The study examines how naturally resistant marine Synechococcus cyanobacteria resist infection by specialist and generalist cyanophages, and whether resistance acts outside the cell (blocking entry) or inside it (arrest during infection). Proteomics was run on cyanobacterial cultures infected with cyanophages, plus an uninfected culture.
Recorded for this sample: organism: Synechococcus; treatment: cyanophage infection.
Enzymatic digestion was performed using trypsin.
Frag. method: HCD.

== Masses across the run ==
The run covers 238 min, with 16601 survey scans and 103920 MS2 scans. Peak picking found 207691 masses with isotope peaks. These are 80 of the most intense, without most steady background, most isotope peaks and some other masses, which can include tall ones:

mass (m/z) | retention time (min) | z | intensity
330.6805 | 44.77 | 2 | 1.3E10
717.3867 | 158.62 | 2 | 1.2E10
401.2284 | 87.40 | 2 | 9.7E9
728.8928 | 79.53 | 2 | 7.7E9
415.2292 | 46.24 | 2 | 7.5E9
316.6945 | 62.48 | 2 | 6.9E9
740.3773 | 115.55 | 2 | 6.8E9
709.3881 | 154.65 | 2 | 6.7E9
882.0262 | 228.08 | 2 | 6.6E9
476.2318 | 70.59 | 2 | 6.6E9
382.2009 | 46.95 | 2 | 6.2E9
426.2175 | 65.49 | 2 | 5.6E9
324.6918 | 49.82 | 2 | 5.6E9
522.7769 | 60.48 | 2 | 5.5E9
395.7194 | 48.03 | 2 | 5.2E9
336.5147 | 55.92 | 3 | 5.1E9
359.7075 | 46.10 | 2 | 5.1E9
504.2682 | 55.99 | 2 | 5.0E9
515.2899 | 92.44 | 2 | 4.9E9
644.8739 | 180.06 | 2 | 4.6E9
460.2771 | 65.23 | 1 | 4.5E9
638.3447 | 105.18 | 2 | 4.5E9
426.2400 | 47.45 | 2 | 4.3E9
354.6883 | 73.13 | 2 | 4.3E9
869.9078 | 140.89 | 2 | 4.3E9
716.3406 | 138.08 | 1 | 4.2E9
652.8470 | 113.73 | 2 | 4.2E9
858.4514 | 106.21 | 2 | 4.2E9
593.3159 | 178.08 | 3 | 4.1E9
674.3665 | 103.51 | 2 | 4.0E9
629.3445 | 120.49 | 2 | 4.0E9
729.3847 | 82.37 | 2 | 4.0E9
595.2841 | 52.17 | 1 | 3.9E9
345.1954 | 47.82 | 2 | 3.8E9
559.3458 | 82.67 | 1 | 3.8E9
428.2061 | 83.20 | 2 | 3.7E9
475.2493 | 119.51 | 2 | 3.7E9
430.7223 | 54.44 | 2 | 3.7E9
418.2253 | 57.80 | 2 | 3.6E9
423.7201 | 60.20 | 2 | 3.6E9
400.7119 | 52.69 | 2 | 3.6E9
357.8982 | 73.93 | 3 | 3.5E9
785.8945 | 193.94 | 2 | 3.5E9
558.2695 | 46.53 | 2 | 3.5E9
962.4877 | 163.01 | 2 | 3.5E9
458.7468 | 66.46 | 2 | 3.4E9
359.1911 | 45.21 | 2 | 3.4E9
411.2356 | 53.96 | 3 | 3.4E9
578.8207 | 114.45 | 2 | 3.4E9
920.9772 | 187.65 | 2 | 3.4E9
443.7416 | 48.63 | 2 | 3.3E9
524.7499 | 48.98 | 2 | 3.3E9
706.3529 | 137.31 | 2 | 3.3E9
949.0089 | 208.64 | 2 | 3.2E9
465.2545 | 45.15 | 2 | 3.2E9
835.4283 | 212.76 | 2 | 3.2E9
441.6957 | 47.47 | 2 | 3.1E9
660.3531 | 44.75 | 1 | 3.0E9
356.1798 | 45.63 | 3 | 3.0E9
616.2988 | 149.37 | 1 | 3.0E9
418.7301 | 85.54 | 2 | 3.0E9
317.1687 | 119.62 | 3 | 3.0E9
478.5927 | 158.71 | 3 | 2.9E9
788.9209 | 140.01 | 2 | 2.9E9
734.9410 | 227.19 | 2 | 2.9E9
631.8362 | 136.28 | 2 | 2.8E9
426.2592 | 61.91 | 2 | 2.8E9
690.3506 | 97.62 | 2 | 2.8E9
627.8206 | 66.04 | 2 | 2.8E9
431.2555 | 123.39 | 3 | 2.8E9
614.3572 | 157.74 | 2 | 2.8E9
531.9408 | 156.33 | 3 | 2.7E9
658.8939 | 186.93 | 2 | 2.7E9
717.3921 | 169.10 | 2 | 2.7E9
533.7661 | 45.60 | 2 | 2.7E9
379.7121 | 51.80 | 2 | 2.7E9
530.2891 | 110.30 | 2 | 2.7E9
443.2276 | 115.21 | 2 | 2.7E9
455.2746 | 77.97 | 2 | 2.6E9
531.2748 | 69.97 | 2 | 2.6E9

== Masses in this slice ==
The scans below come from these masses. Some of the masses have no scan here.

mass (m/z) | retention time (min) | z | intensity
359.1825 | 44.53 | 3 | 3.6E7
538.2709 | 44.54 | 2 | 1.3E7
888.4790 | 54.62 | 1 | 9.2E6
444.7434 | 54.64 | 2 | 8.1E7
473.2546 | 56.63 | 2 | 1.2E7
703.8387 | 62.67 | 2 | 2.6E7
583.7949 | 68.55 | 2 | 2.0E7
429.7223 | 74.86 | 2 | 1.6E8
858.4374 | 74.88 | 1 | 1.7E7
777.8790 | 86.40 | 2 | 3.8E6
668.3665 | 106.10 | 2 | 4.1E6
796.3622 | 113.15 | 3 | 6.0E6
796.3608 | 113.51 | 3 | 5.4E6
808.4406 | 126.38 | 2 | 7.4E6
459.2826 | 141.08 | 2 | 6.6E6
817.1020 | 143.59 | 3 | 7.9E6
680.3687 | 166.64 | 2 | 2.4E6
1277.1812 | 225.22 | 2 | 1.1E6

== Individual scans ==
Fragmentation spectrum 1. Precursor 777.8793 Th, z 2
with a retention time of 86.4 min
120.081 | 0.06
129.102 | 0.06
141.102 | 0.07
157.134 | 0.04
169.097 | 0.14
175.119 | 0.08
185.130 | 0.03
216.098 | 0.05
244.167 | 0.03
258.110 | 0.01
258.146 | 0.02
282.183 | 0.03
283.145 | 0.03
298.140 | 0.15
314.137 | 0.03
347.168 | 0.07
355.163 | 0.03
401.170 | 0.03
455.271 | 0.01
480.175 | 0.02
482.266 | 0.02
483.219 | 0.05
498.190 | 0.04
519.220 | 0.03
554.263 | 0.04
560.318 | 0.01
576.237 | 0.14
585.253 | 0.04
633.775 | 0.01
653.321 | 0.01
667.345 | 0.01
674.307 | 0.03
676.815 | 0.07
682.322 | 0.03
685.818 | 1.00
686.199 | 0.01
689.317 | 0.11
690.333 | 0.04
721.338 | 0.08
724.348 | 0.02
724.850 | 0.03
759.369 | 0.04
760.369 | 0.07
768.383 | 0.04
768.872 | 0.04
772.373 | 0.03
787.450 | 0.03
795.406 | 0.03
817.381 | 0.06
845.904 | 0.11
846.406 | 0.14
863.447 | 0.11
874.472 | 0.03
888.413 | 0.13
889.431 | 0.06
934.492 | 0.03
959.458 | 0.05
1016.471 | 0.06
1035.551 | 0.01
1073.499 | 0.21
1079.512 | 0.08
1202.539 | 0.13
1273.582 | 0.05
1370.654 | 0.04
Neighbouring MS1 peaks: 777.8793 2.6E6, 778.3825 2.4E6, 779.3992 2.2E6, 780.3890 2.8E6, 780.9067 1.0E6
Interpreted peaks: 175.119 = y1 +R; 347.168 = y3 +GD; 519.220 = y5 +GD; 576.237 = y6 +G; 689.317 = y7 +L; 817.381 = y8 +Q; 888.413 = y9 +A; 959.458 = y10 +A; 1016.471 = y11 +G; 1073.499 = y12 +G; 1202.539 = y13 +E; 1273.582 = y14 +A; 1370.654 = y15 +P; 685.818 = y15^2; 721.338 = y16^2 +A; 185.130 = b2 +LA; 282.183 = b3 +P; 482.266 = b5 +AE; 667.345 = b8 +GGA; 676.815 = y15-H2O^2; 157.134 = a2; 768.872 = prec-H2O^2; 141.102 = int. AP-CO; 169.097 = int. AP; 258.110 = int. AEG; 298.140 = int. PAE; 355.163 = int. PAEG; 483.219 = int. PAEGGA
Peptide: LAPAEGGAAQLGGDGDR
How sure: 99%
Other contenders: nothing close

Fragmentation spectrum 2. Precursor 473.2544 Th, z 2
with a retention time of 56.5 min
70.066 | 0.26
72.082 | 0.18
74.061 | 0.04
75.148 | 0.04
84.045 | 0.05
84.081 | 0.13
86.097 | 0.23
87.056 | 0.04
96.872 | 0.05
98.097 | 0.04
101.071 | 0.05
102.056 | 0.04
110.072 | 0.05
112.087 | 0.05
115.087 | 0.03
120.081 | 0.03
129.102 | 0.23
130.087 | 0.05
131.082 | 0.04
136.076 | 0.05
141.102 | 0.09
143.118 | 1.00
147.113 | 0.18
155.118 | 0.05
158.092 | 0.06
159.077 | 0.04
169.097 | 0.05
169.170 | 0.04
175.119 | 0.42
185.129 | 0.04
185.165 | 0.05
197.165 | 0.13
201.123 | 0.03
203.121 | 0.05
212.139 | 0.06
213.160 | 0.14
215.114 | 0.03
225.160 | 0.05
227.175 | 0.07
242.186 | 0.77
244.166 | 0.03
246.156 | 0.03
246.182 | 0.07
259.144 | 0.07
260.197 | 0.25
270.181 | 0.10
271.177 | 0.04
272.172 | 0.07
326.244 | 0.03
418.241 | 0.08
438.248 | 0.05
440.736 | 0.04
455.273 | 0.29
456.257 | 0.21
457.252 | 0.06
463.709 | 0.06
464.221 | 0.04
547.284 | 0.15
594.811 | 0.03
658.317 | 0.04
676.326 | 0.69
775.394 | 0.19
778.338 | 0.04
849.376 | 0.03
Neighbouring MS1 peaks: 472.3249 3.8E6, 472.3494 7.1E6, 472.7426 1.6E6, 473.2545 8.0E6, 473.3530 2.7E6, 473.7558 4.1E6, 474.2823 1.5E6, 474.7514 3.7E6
Interpreted peaks: 175.119 = y1 +R; 246.156 = y2 +A; 418.241 = y4 +AT; 547.284 = y5 +E; 676.326 = y6 +E; 775.394 = y7 +V; 270.181 = b2 +[Carbamidomethyl]-LV; 158.092 = y1-NH3; 658.317 = y6-H2O; 143.118 = a1; 242.186 = a2; 72.082 = imm V; 74.061 = imm T; 84.045 = imm E-H2O; 86.097 = imm L/I; 102.056 = imm E; 112.087 = imm R-NH3
Peptide: [Carbamidomethyl]-LVEEATAR
How sure: 85%
Other contenders: nothing close

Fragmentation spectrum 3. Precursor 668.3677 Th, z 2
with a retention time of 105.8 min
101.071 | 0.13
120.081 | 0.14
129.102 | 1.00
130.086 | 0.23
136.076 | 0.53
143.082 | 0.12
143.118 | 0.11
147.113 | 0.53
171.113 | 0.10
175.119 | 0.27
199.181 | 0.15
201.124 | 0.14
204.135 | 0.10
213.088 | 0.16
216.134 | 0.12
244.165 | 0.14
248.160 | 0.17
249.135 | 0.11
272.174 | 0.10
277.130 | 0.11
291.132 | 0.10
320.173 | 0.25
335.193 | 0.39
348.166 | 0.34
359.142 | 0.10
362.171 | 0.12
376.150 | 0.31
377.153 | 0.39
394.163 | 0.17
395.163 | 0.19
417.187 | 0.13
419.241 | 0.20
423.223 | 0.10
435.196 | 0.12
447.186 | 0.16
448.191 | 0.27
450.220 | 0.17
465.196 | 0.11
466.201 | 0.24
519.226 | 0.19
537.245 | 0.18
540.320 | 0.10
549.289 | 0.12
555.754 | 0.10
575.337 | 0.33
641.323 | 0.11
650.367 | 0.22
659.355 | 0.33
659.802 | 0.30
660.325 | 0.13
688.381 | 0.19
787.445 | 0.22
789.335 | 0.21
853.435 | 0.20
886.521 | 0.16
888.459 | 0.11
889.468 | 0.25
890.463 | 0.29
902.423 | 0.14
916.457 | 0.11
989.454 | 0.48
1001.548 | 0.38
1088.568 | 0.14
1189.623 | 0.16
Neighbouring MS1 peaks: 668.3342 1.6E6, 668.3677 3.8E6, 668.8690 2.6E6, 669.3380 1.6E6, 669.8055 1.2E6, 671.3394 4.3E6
Interpreted peaks: 147.113 = y1 +K; 248.160 = y2 +T; 335.193 = y3 +S; 450.220 = y4 +D; 549.289 = y5 +V; 575.337 = y10^2; 688.381 = b6; 787.445 = b7 +V; 886.521 = b8 +V; 1001.548 = b9 +D; 1088.568 = b10 +S; 1189.623 = b11 +T; 129.102 = y1-H2O; 130.086 = y1-NH3; 659.355 = prec-H2O^2; 120.081 = imm F
Peptide: ADRFVVVVDSTK
How sure: 99%
Other contenders: nothing close

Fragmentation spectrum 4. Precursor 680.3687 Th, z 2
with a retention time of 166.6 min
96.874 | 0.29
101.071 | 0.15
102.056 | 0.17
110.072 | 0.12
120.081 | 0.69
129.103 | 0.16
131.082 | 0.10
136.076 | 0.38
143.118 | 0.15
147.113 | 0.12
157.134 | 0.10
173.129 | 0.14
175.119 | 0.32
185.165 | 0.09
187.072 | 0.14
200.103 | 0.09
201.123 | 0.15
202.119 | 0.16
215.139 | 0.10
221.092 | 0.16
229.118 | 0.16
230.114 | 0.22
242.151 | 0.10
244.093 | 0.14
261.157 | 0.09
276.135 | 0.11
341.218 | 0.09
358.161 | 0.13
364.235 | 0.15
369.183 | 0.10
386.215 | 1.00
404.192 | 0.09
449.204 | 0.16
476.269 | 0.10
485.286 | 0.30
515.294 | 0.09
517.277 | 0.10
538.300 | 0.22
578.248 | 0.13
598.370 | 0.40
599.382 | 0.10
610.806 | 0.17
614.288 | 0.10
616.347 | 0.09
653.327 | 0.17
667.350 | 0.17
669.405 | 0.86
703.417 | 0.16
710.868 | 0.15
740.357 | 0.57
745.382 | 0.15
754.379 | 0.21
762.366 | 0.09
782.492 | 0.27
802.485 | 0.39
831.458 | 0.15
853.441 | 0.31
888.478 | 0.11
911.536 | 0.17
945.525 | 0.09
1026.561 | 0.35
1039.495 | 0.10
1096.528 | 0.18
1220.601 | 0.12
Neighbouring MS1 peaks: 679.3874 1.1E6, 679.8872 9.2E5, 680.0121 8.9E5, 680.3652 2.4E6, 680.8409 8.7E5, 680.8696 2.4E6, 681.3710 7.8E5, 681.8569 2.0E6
Interpreted peaks: 175.119 = y1 +R; 386.215 = y4 +PGG; 485.286 = y5 +V; 598.370 = y6 +L; 669.405 = y7 +A; 782.492 = y8 +I; 911.536 = y9 +E; 1026.561 = y10 +D; 221.092 = b2 +YG; 449.204 = b4 +ID; 578.248 = b5 +E; 762.366 = b7 +IA; 369.183 = y4-NH3; 358.161 = int. IDE; 102.056 = imm E; 136.076 = imm Y
Peptide: YGIDEIALVPGGR
How sure: 99%
Other contenders: nothing close

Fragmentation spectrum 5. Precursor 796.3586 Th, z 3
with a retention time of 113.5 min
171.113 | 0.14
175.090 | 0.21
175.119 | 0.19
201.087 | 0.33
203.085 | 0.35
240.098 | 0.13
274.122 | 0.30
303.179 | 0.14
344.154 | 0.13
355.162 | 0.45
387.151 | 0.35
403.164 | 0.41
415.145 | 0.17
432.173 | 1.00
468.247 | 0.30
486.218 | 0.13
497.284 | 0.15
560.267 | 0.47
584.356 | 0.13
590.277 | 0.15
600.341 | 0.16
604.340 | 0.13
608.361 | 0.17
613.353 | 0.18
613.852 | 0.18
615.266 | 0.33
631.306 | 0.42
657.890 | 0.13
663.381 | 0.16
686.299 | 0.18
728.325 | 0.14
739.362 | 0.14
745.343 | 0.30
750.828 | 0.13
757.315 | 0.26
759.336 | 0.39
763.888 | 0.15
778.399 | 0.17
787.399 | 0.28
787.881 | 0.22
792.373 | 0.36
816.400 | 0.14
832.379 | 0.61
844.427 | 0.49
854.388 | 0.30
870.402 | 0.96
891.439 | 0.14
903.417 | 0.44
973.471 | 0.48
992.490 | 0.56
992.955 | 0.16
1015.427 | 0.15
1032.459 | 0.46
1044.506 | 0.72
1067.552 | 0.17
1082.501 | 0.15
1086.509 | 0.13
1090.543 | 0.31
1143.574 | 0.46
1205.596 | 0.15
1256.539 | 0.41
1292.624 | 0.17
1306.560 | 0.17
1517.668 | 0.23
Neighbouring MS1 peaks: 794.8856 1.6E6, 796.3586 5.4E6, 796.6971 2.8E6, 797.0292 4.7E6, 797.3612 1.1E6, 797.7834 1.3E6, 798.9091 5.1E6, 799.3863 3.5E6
Interpreted peaks: 432.173 = y4; 560.267 = y5 +K; 631.306 = y6 +A; 745.343 = y7 +N; 832.379 = y8 +S; 903.417 = y9 +A; 1032.459 = y10 +E; 1517.668 = y15; 759.336 = y15^2; 992.955 = y19^2; 203.085 = b2 +AM; 274.122 = b3 +A; 403.164 = b4 +E; 757.315 = b7 +PEQ; 870.402 = b8 +L; 1256.539 = b12; 415.145 = y4-NH3; 728.325 = y7-NH3; 1015.427 = y10-NH3; 615.266 = y12-NH3^2; 750.828 = y15-NH3^2; 175.090 = a2; 201.087 = int. AE; 344.154 = int. ASNA; 355.162 = int. PEQ; 387.151 = int. PSSD; 468.247 = int. PEQL; 486.218 = int. PSSDV
Peptide: AMAEPEQLPSSDVEASNAKPSND
How sure: 99%
Other contenders: nothing close
Probable co-eluting peptide: RVTINKDTTTIVAEGNEAAVGAR, charge 3, m/z 796.10; its peaks: 175.119 = y1; 303.179 = y3; 844.427 = y9; 973.471 = y10; 1044.506 = y11; 1143.574 = y12

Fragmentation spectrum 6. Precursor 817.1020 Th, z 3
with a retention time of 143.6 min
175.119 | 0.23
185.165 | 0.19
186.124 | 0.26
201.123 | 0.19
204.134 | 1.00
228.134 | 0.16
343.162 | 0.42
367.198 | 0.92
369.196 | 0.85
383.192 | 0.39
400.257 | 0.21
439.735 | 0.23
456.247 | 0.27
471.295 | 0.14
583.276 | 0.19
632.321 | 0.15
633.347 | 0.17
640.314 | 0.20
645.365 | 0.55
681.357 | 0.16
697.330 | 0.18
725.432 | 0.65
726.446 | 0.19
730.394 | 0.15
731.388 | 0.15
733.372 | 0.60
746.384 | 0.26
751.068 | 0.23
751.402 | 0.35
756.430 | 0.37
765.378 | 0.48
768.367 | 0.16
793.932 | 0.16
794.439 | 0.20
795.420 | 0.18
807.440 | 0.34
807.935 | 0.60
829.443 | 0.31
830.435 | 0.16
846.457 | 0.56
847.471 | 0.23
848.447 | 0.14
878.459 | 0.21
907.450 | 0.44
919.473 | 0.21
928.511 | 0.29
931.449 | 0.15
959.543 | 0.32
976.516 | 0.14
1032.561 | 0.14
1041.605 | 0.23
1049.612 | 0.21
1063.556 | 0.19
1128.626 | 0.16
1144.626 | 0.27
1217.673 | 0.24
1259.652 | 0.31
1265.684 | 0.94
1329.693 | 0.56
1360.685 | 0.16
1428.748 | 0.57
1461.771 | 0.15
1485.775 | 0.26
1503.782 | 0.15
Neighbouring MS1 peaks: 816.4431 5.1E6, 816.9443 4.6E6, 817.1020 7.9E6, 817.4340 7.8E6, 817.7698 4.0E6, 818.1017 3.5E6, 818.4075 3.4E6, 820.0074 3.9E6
Interpreted peaks: -
Peptide: none found

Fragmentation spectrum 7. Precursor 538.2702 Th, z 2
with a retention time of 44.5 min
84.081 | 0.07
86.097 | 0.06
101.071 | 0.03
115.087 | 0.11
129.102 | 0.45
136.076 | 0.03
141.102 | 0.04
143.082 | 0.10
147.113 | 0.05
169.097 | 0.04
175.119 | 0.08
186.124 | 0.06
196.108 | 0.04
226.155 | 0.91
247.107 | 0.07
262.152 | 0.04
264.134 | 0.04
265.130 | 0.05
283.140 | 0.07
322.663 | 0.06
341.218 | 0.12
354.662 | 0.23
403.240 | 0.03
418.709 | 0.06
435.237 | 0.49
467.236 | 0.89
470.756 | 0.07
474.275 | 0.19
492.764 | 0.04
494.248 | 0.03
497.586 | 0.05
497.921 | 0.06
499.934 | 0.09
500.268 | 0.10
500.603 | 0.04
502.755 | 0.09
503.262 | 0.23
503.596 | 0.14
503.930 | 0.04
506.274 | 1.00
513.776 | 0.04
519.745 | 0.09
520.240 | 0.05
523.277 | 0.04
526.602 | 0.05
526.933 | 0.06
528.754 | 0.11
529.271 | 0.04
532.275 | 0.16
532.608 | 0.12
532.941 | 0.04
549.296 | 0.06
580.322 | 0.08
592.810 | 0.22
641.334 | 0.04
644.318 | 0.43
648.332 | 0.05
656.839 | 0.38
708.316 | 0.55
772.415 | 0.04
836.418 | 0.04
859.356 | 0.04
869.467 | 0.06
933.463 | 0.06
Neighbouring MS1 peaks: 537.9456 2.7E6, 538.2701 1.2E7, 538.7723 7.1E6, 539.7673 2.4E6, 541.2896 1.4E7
Interpreted peaks: 175.119 = y1 +R; 708.316 = y6; 354.662 = y6^2; 836.418 = y7 +K; 418.709 = y7^2; 933.463 = y8 +P; 467.236 = y8^2; 502.755 = y9^2 +A; 143.082 = b2 +AA; 644.318 = y6-CH4SO; 322.663 = y6-CH4SO^2; 772.415 = y7-CH4SO; 869.467 = y8-CH4SO; 435.237 = y8-CH4SO^2; 470.756 = y9-CH4SO^2; 115.087 = a2; 506.274 = prec-CH4SO^2; 529.271 = prec-H2O^2; 84.081 = imm K-NH3
Peptide: AAPKPM[Oxidation]AAM[Oxidation]R
How sure: 85%
Other contenders: nothing close

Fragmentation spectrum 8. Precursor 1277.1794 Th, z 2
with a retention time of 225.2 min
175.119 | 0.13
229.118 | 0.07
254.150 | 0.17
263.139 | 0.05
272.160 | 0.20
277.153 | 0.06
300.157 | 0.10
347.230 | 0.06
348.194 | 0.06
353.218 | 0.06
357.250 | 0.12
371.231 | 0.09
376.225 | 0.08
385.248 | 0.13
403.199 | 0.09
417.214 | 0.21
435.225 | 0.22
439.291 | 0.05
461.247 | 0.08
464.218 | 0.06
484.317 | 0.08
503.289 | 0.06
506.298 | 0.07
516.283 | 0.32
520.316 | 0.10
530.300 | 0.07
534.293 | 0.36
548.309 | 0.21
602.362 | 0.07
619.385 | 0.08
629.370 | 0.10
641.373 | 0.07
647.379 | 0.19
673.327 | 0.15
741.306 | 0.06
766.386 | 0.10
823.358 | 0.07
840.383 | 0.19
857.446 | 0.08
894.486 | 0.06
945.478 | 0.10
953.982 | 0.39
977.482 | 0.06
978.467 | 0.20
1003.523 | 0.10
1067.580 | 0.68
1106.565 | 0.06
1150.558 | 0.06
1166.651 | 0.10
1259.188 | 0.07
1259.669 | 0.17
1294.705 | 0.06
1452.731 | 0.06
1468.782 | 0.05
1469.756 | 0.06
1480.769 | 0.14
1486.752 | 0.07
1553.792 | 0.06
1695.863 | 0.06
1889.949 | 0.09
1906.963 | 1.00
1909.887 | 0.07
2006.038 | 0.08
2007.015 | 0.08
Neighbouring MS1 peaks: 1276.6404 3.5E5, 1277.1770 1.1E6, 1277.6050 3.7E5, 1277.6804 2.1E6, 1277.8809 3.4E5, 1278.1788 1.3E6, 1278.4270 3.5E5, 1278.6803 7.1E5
Interpreted peaks: 347.230 = y3 +TVK; 641.373 = y5 +FF; 857.446 = y7 +SE; 1067.580 = y9 +PL; 1166.651 = y10 +V; 1294.705 = y11 +Q; 1480.769 = y13 +GE; 1695.863 = y15 +SQ; 1906.963 = y17 +PN; 953.982 = y17^2; 2006.038 = y18 +V; 1003.523 = y18^2; 272.160 = b3 +LSA; 385.248 = b4 +I; 548.309 = b5 +Y; 647.379 = b6 +V; 1486.752 = b14; 1889.949 = y17-NH3; 945.478 = y17-NH3^2; 254.150 = b3-H2O; 530.300 = b5-H2O; 629.370 = b6-H2O; 357.250 = a4; 520.316 = a5; 619.385 = a6; 263.139 = int. YV; 277.153 = int. IY; 348.194 = int. AIY; 376.225 = int. IYV; 435.225 = int. SAIY
Peptide: LSAIYVPNSQGEQVPLSEFFTVK
How sure: 90%
Other contenders: nothing close

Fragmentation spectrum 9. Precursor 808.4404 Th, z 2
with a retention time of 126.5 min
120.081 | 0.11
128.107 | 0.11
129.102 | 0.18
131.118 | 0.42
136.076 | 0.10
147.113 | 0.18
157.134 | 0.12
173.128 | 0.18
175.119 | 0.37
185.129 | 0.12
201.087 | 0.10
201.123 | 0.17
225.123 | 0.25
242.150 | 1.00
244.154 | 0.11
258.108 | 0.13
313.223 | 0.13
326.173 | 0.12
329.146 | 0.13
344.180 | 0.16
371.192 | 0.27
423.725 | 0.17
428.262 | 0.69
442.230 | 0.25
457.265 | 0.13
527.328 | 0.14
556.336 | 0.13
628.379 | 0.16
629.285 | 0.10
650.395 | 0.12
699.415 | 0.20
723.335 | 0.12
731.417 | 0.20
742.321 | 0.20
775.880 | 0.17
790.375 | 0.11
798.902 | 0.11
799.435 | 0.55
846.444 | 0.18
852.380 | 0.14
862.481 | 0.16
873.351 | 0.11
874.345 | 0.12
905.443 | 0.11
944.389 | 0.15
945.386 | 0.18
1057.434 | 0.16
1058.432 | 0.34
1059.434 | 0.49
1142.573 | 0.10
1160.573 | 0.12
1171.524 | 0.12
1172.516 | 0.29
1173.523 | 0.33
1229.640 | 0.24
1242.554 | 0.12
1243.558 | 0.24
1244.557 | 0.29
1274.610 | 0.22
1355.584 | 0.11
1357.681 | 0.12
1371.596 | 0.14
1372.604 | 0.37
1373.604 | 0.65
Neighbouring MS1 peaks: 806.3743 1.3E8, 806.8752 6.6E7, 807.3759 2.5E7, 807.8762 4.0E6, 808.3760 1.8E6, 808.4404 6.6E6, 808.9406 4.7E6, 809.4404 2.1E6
Interpreted peaks: 175.119 = y1 +R; 731.417 = y6; 846.444 = y7 +D; 423.725 = y7^2; 344.180 = b3 +ETI; 457.265 = b4 +L; 556.336 = b5 +V; 1142.573 = y10-NH3; 326.173 = b3-H2O; 799.435 = prec-H2O^2
Peptide: ETILVVDDEASIRR
How sure: 90%
Other contenders: nothing close

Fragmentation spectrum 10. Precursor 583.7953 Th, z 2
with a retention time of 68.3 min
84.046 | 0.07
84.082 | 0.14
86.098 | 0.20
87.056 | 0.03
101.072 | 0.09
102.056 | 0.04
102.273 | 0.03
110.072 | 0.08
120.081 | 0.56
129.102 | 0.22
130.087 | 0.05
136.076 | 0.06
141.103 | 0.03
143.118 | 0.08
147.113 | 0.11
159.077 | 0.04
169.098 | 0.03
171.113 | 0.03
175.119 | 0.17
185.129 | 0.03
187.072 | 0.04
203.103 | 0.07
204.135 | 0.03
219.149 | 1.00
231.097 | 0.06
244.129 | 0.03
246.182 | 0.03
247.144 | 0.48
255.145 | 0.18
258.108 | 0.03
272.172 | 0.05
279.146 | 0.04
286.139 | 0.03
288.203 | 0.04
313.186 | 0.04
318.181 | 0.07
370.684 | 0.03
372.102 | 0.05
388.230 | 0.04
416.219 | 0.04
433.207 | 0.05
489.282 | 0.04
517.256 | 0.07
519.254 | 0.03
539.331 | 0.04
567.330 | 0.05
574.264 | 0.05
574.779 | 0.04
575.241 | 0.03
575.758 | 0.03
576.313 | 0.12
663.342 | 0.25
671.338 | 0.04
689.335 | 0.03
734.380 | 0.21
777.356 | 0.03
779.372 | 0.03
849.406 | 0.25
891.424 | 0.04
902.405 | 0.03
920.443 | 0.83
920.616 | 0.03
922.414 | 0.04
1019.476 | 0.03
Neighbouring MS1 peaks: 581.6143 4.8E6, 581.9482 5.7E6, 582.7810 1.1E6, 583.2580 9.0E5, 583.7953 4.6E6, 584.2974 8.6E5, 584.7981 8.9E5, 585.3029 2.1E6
Interpreted peaks: 175.119 = y1 +R; 388.230 = y4 +AAA; 489.282 = y5 +T; 576.313 = y6 +S; 663.342 = y7 +S; 734.380 = y8 +A; 849.406 = y9 +D; 920.443 = y10 +A; 247.144 = b2 +FV; 318.181 = b3 +A; 433.207 = b4 +D; 219.149 = a2; 143.118 = int. VA-CO; 159.077 = int. AS; 171.113 = int. VA; 187.072 = int. AD; 244.129 = int. TAA; 258.108 = int. ADA; 286.139 = int. VAD; 120.081 = imm F
Peptide: FVADASSTAAAR
How sure: 99%
Other contenders: nothing close

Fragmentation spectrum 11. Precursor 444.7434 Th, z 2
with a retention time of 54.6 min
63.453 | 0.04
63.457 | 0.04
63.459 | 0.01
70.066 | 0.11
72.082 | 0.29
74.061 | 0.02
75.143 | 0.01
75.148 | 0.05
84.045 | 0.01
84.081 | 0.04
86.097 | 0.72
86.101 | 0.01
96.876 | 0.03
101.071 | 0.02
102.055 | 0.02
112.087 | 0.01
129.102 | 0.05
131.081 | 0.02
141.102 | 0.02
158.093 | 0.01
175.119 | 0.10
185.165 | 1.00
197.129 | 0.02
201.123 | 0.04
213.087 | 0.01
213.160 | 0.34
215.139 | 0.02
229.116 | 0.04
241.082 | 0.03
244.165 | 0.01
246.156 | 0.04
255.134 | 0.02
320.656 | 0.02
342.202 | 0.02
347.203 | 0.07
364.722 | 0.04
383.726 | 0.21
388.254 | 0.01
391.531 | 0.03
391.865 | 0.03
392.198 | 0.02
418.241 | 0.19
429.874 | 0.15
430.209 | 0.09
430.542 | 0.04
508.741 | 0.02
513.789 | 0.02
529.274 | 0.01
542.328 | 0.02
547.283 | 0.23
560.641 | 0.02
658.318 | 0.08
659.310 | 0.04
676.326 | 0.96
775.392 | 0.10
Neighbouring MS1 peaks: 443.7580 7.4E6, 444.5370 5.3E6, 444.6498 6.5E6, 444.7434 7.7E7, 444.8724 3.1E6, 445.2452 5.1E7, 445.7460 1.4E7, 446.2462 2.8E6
Compared with scan 2, the neutral mass is about 57.02 Da lighter. The peaks in common include that scan's y1, y2, y4, y5, y6 and y7. Moved by the same mass: that scan's b2 to 213.160.
Interpreted peaks: 175.119 = y1 +R; 246.156 = y2 +A; 347.203 = y3 +T; 418.241 = y4 +A; 547.283 = y5 +E; 676.326 = y6 +E; 775.392 = y7 +V; 213.160 = b2 +LV; 342.202 = b3 +E; 158.093 = y1-NH3; 529.274 = y5-H2O; 658.318 = y6-H2O; 185.165 = a2; 72.082 = imm V; 74.061 = imm T; 84.045 = imm E-H2O; 86.097 = imm L/I; 102.055 = imm E; 112.087 = imm R-NH3
Peptide: LVEEATAR
How sure: 99%
Other contenders: nothing close

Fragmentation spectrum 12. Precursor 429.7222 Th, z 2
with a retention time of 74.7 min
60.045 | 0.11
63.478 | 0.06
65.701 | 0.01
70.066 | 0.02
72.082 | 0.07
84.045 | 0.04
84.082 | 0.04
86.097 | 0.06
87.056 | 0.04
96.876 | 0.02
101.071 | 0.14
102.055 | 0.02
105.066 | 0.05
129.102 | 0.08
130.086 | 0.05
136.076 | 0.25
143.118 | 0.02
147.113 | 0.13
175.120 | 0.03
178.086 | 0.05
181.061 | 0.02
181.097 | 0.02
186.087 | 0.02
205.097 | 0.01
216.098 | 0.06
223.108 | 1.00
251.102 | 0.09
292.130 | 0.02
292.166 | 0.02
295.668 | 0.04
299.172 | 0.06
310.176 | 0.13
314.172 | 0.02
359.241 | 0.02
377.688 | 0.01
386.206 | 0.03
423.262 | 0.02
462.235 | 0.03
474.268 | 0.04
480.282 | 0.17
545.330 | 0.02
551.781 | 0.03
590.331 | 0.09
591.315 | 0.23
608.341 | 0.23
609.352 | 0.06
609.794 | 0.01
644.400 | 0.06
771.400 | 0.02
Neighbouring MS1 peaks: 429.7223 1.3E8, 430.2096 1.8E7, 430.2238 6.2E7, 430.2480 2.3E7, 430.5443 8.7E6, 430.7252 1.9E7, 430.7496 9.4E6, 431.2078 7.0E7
Interpreted peaks: 147.113 = y1 +K; 310.176 = y2 +Y; 423.262 = y3 +L; 480.282 = y4 +G; 608.341 = y5 +Q; 771.400 = y6 +Y; 386.206 = y6^2; 251.102 = b2 +SY; 129.102 = y1-H2O; 130.086 = y1-NH3; 292.166 = y2-H2O; 591.315 = y5-NH3; 377.688 = y6-NH3^2; 60.045 = a1; 223.108 = a2; 186.087 = int. QG; 292.130 = int. YQ; 299.172 = int. QGL; 462.235 = int. YQGL; 84.045 = imm Q-NH3; 84.082 = imm K-NH3; 86.097 = imm L/I; 101.071 = imm Q; 136.076 = imm Y
Peptide: SYQGLYK
How sure: 99%
Other contenders: nothing close

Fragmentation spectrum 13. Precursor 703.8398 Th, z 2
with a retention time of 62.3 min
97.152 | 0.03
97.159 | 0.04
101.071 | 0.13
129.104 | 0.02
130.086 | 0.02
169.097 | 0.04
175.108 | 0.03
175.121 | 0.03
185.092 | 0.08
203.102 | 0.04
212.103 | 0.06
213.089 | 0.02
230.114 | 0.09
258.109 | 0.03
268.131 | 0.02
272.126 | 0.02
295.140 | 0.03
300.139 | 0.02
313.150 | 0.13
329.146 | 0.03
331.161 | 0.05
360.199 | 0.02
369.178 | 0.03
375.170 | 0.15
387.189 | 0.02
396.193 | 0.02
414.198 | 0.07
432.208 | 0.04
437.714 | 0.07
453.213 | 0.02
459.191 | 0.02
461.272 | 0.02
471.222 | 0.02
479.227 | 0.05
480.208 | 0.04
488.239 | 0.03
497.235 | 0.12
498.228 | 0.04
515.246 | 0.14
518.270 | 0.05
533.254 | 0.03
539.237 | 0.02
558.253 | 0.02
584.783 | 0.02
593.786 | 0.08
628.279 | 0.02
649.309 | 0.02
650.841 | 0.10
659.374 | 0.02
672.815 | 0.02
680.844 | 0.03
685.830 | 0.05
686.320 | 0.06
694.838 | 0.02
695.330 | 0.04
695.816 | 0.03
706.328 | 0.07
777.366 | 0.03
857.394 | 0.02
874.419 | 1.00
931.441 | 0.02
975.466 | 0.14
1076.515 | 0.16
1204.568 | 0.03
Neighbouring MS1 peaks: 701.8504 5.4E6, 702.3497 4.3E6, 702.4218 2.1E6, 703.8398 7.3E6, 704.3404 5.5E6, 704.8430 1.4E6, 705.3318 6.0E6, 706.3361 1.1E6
Interpreted peaks: 175.121 = y1 +R; 360.199 = y3 +AN; 518.270 = y5 +SA; 649.309 = y6 +M; 706.328 = y7 +G; 777.366 = y8 +A; 874.419 = y9 +P; 437.714 = y9^2; 975.466 = y10 +T; 488.239 = y10^2; 1076.515 = y11 +T; 1204.568 = y12 +Q; 203.102 = b2 +TT; 331.161 = b3 +Q; 432.208 = b4 +T; 533.254 = b5 +T; 857.394 = y9-NH3; 479.227 = y10-H2O^2; 593.786 = y12-H2O^2; 185.092 = b2-H2O; 313.150 = b3-H2O; 414.198 = b4-H2O; 515.246 = b5-H2O; 175.108 = a2; 694.838 = prec-H2O^2; 695.330 = prec-NH3^2; 169.097 = int. PA; 212.103 = int. TQ-H2O; 230.114 = int. TQ; 101.071 = imm Q
Peptide: TTQTTPAGMSAANR
How sure: 99%
Other contenders: nothing close

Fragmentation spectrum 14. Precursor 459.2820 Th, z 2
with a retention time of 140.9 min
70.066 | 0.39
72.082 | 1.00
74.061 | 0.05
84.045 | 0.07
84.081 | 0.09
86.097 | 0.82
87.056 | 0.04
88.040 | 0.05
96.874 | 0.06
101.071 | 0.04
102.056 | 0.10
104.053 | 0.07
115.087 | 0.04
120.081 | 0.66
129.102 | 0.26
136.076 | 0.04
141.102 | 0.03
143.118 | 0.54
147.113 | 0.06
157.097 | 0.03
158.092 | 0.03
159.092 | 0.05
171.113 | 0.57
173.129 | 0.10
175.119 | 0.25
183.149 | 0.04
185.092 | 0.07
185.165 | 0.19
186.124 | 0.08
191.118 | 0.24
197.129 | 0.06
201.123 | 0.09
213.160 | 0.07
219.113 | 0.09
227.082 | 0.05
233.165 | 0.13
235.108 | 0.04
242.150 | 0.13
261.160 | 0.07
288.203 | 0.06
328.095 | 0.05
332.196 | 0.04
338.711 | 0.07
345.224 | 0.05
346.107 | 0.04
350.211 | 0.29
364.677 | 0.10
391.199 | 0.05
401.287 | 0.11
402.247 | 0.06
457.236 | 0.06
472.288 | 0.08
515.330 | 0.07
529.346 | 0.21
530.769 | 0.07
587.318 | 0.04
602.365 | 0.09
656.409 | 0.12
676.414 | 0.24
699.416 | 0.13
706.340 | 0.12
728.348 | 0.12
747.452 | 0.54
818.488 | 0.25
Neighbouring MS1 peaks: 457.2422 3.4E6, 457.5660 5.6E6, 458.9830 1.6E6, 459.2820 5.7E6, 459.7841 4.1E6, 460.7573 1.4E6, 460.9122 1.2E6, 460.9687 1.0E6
Interpreted peaks: 175.119 = y1 +R; 288.203 = y2 +I; 401.287 = y3 +L; 529.346 = y4 +Q; 676.414 = y5 +F; 338.711 = y5^2; 747.452 = y6 +A; 818.488 = y7 +A; 171.113 = b2 +VA; 242.150 = b3 +A; 158.092 = y1-NH3; 143.118 = a2; 191.118 = int. AF-CO; 219.113 = int. AF; 72.082 = imm V; 84.045 = imm Q-NH3; 86.097 = imm L/I; 101.071 = imm Q; 120.081 = imm F
Peptide: VAAFQLIR
How sure: 99%
Other contenders: nothing close

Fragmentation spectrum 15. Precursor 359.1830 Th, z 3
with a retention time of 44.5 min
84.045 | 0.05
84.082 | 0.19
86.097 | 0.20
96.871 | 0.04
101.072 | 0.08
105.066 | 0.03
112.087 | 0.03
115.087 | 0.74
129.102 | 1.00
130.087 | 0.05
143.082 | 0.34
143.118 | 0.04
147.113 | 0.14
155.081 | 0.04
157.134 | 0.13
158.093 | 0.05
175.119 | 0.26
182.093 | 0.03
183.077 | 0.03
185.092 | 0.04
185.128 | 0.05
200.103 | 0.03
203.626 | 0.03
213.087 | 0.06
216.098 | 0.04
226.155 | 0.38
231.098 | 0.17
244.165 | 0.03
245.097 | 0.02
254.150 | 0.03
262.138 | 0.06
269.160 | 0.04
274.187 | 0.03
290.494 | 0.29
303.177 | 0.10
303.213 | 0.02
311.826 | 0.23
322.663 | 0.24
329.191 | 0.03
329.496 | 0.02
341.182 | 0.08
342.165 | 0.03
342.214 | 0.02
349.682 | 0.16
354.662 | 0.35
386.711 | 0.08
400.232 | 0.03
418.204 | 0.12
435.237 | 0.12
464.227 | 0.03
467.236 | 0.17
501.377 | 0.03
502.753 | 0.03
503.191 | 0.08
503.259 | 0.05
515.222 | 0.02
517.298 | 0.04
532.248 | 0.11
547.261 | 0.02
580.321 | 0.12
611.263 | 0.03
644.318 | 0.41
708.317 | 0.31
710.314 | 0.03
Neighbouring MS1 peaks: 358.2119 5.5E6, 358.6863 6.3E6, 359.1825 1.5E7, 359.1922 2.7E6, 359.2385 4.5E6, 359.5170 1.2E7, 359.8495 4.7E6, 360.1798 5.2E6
Same neutral mass as scan 7, at another charge and at about the same time. Recurring here: scan 7's b2, y1, y6, y6^2, y8^2 and y9^2.
Interpreted peaks: 175.119 = y1 +R; 464.227 = y4 +AAM[Oxidation]; 611.263 = y5 +M[Oxidation]; 708.317 = y6 +P; 354.662 = y6^2; 467.236 = y8^2 +PK; 311.826 = y8^3; 502.753 = y9^2 +A; 143.082 = b2 +AA; 158.093 = y1-NH3; 329.191 = y3-CH4SO; 400.232 = y4-CH4SO; 547.261 = y5-CH4SO; 644.318 = y6-CH4SO; 322.663 = y6-CH4SO^2; 435.237 = y8-CH4SO^2; 115.087 = a2; 84.082 = imm K-NH3; 112.087 = imm R-NH3
Peptide: AAPKPM[Oxidation]AAM[Oxidation]R
How sure: 90%
Other contenders: nothing close

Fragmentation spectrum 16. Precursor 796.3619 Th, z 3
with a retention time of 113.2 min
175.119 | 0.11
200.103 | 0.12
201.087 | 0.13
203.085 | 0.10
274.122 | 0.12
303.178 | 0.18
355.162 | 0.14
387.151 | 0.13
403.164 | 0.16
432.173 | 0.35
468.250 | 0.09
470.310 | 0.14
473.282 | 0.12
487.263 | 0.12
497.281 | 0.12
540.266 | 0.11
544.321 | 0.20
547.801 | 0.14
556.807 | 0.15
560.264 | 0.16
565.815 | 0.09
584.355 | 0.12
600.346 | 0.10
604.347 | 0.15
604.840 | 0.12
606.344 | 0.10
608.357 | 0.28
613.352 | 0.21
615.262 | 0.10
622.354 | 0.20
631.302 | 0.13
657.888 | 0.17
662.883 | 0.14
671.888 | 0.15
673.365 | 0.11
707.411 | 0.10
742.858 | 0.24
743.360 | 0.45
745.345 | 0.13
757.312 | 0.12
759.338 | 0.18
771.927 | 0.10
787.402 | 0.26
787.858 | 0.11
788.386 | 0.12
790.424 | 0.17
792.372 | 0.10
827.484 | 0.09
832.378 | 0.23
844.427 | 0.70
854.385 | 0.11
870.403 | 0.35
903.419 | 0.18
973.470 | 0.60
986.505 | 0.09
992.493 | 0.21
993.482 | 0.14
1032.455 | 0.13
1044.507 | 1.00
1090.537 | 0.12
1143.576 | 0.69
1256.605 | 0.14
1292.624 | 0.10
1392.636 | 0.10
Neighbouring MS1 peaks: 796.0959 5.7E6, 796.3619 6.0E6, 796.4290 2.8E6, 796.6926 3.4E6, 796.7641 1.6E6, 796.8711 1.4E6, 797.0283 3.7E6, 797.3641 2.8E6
The same precursor as scan 5 and at about the same time. Shared peaks include scan 5's y4, y5, y6, y7, y8, y9, y10 and y15^2.
Interpreted peaks: 432.173 = y4; 560.264 = y5 +K; 631.302 = y6 +A; 745.345 = y7 +N; 832.378 = y8 +S; 903.419 = y9 +A; 1032.455 = y10 +E; 759.338 = y15^2; 203.085 = b2 +AM; 274.122 = b3 +A; 403.164 = b4 +E; 757.312 = b7 +PEQ; 870.403 = b8 +L; 615.262 = y12-NH3^2; 355.162 = int. PEQ; 387.151 = int. PSSD
Peptide: AMAEPEQLPSSDVEASNAKPSND
How sure: 99%
Other contenders: nothing close
Probable co-eluting peptide: RVTINKDTTTIVAEGNEAAVGAR, charge 3, m/z 796.10; its peaks: 175.119 = y1; 303.178 = y3; 470.310 = b4; 473.282 = y5; 544.321 = y6; 673.365 = y7; 787.402 = y8; 844.427 = y9; 973.470 = y10; 1044.507 = y11; 1143.576 = y12

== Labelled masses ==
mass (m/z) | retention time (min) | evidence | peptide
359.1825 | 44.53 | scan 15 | AAPKPM[Oxidation]AAM[Oxidation]R
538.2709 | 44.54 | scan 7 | AAPKPM[Oxidation]AAM[Oxidation]R
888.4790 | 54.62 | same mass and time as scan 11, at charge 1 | LVEEATAR
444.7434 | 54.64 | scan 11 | LVEEATAR
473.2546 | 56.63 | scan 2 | [Carbamidomethyl]-LVEEATAR
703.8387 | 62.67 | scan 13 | TTQTTPAGMSAANR
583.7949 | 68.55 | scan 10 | FVADASSTAAAR
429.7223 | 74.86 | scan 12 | SYQGLYK
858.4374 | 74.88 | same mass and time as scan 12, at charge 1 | SYQGLYK
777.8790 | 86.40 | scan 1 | LAPAEGGAAQLGGDGDR
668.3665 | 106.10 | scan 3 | ADRFVVVVDSTK
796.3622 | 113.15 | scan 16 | AMAEPEQLPSSDVEASNAKPSND
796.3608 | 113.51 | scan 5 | AMAEPEQLPSSDVEASNAKPSND
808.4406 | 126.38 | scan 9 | ETILVVDDEASIRR
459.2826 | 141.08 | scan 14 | VAAFQLIR
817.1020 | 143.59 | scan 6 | not assigned
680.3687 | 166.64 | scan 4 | YGIDEIALVPGGR
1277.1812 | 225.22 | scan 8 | LSAIYVPNSQGEQVPLSEFFTVK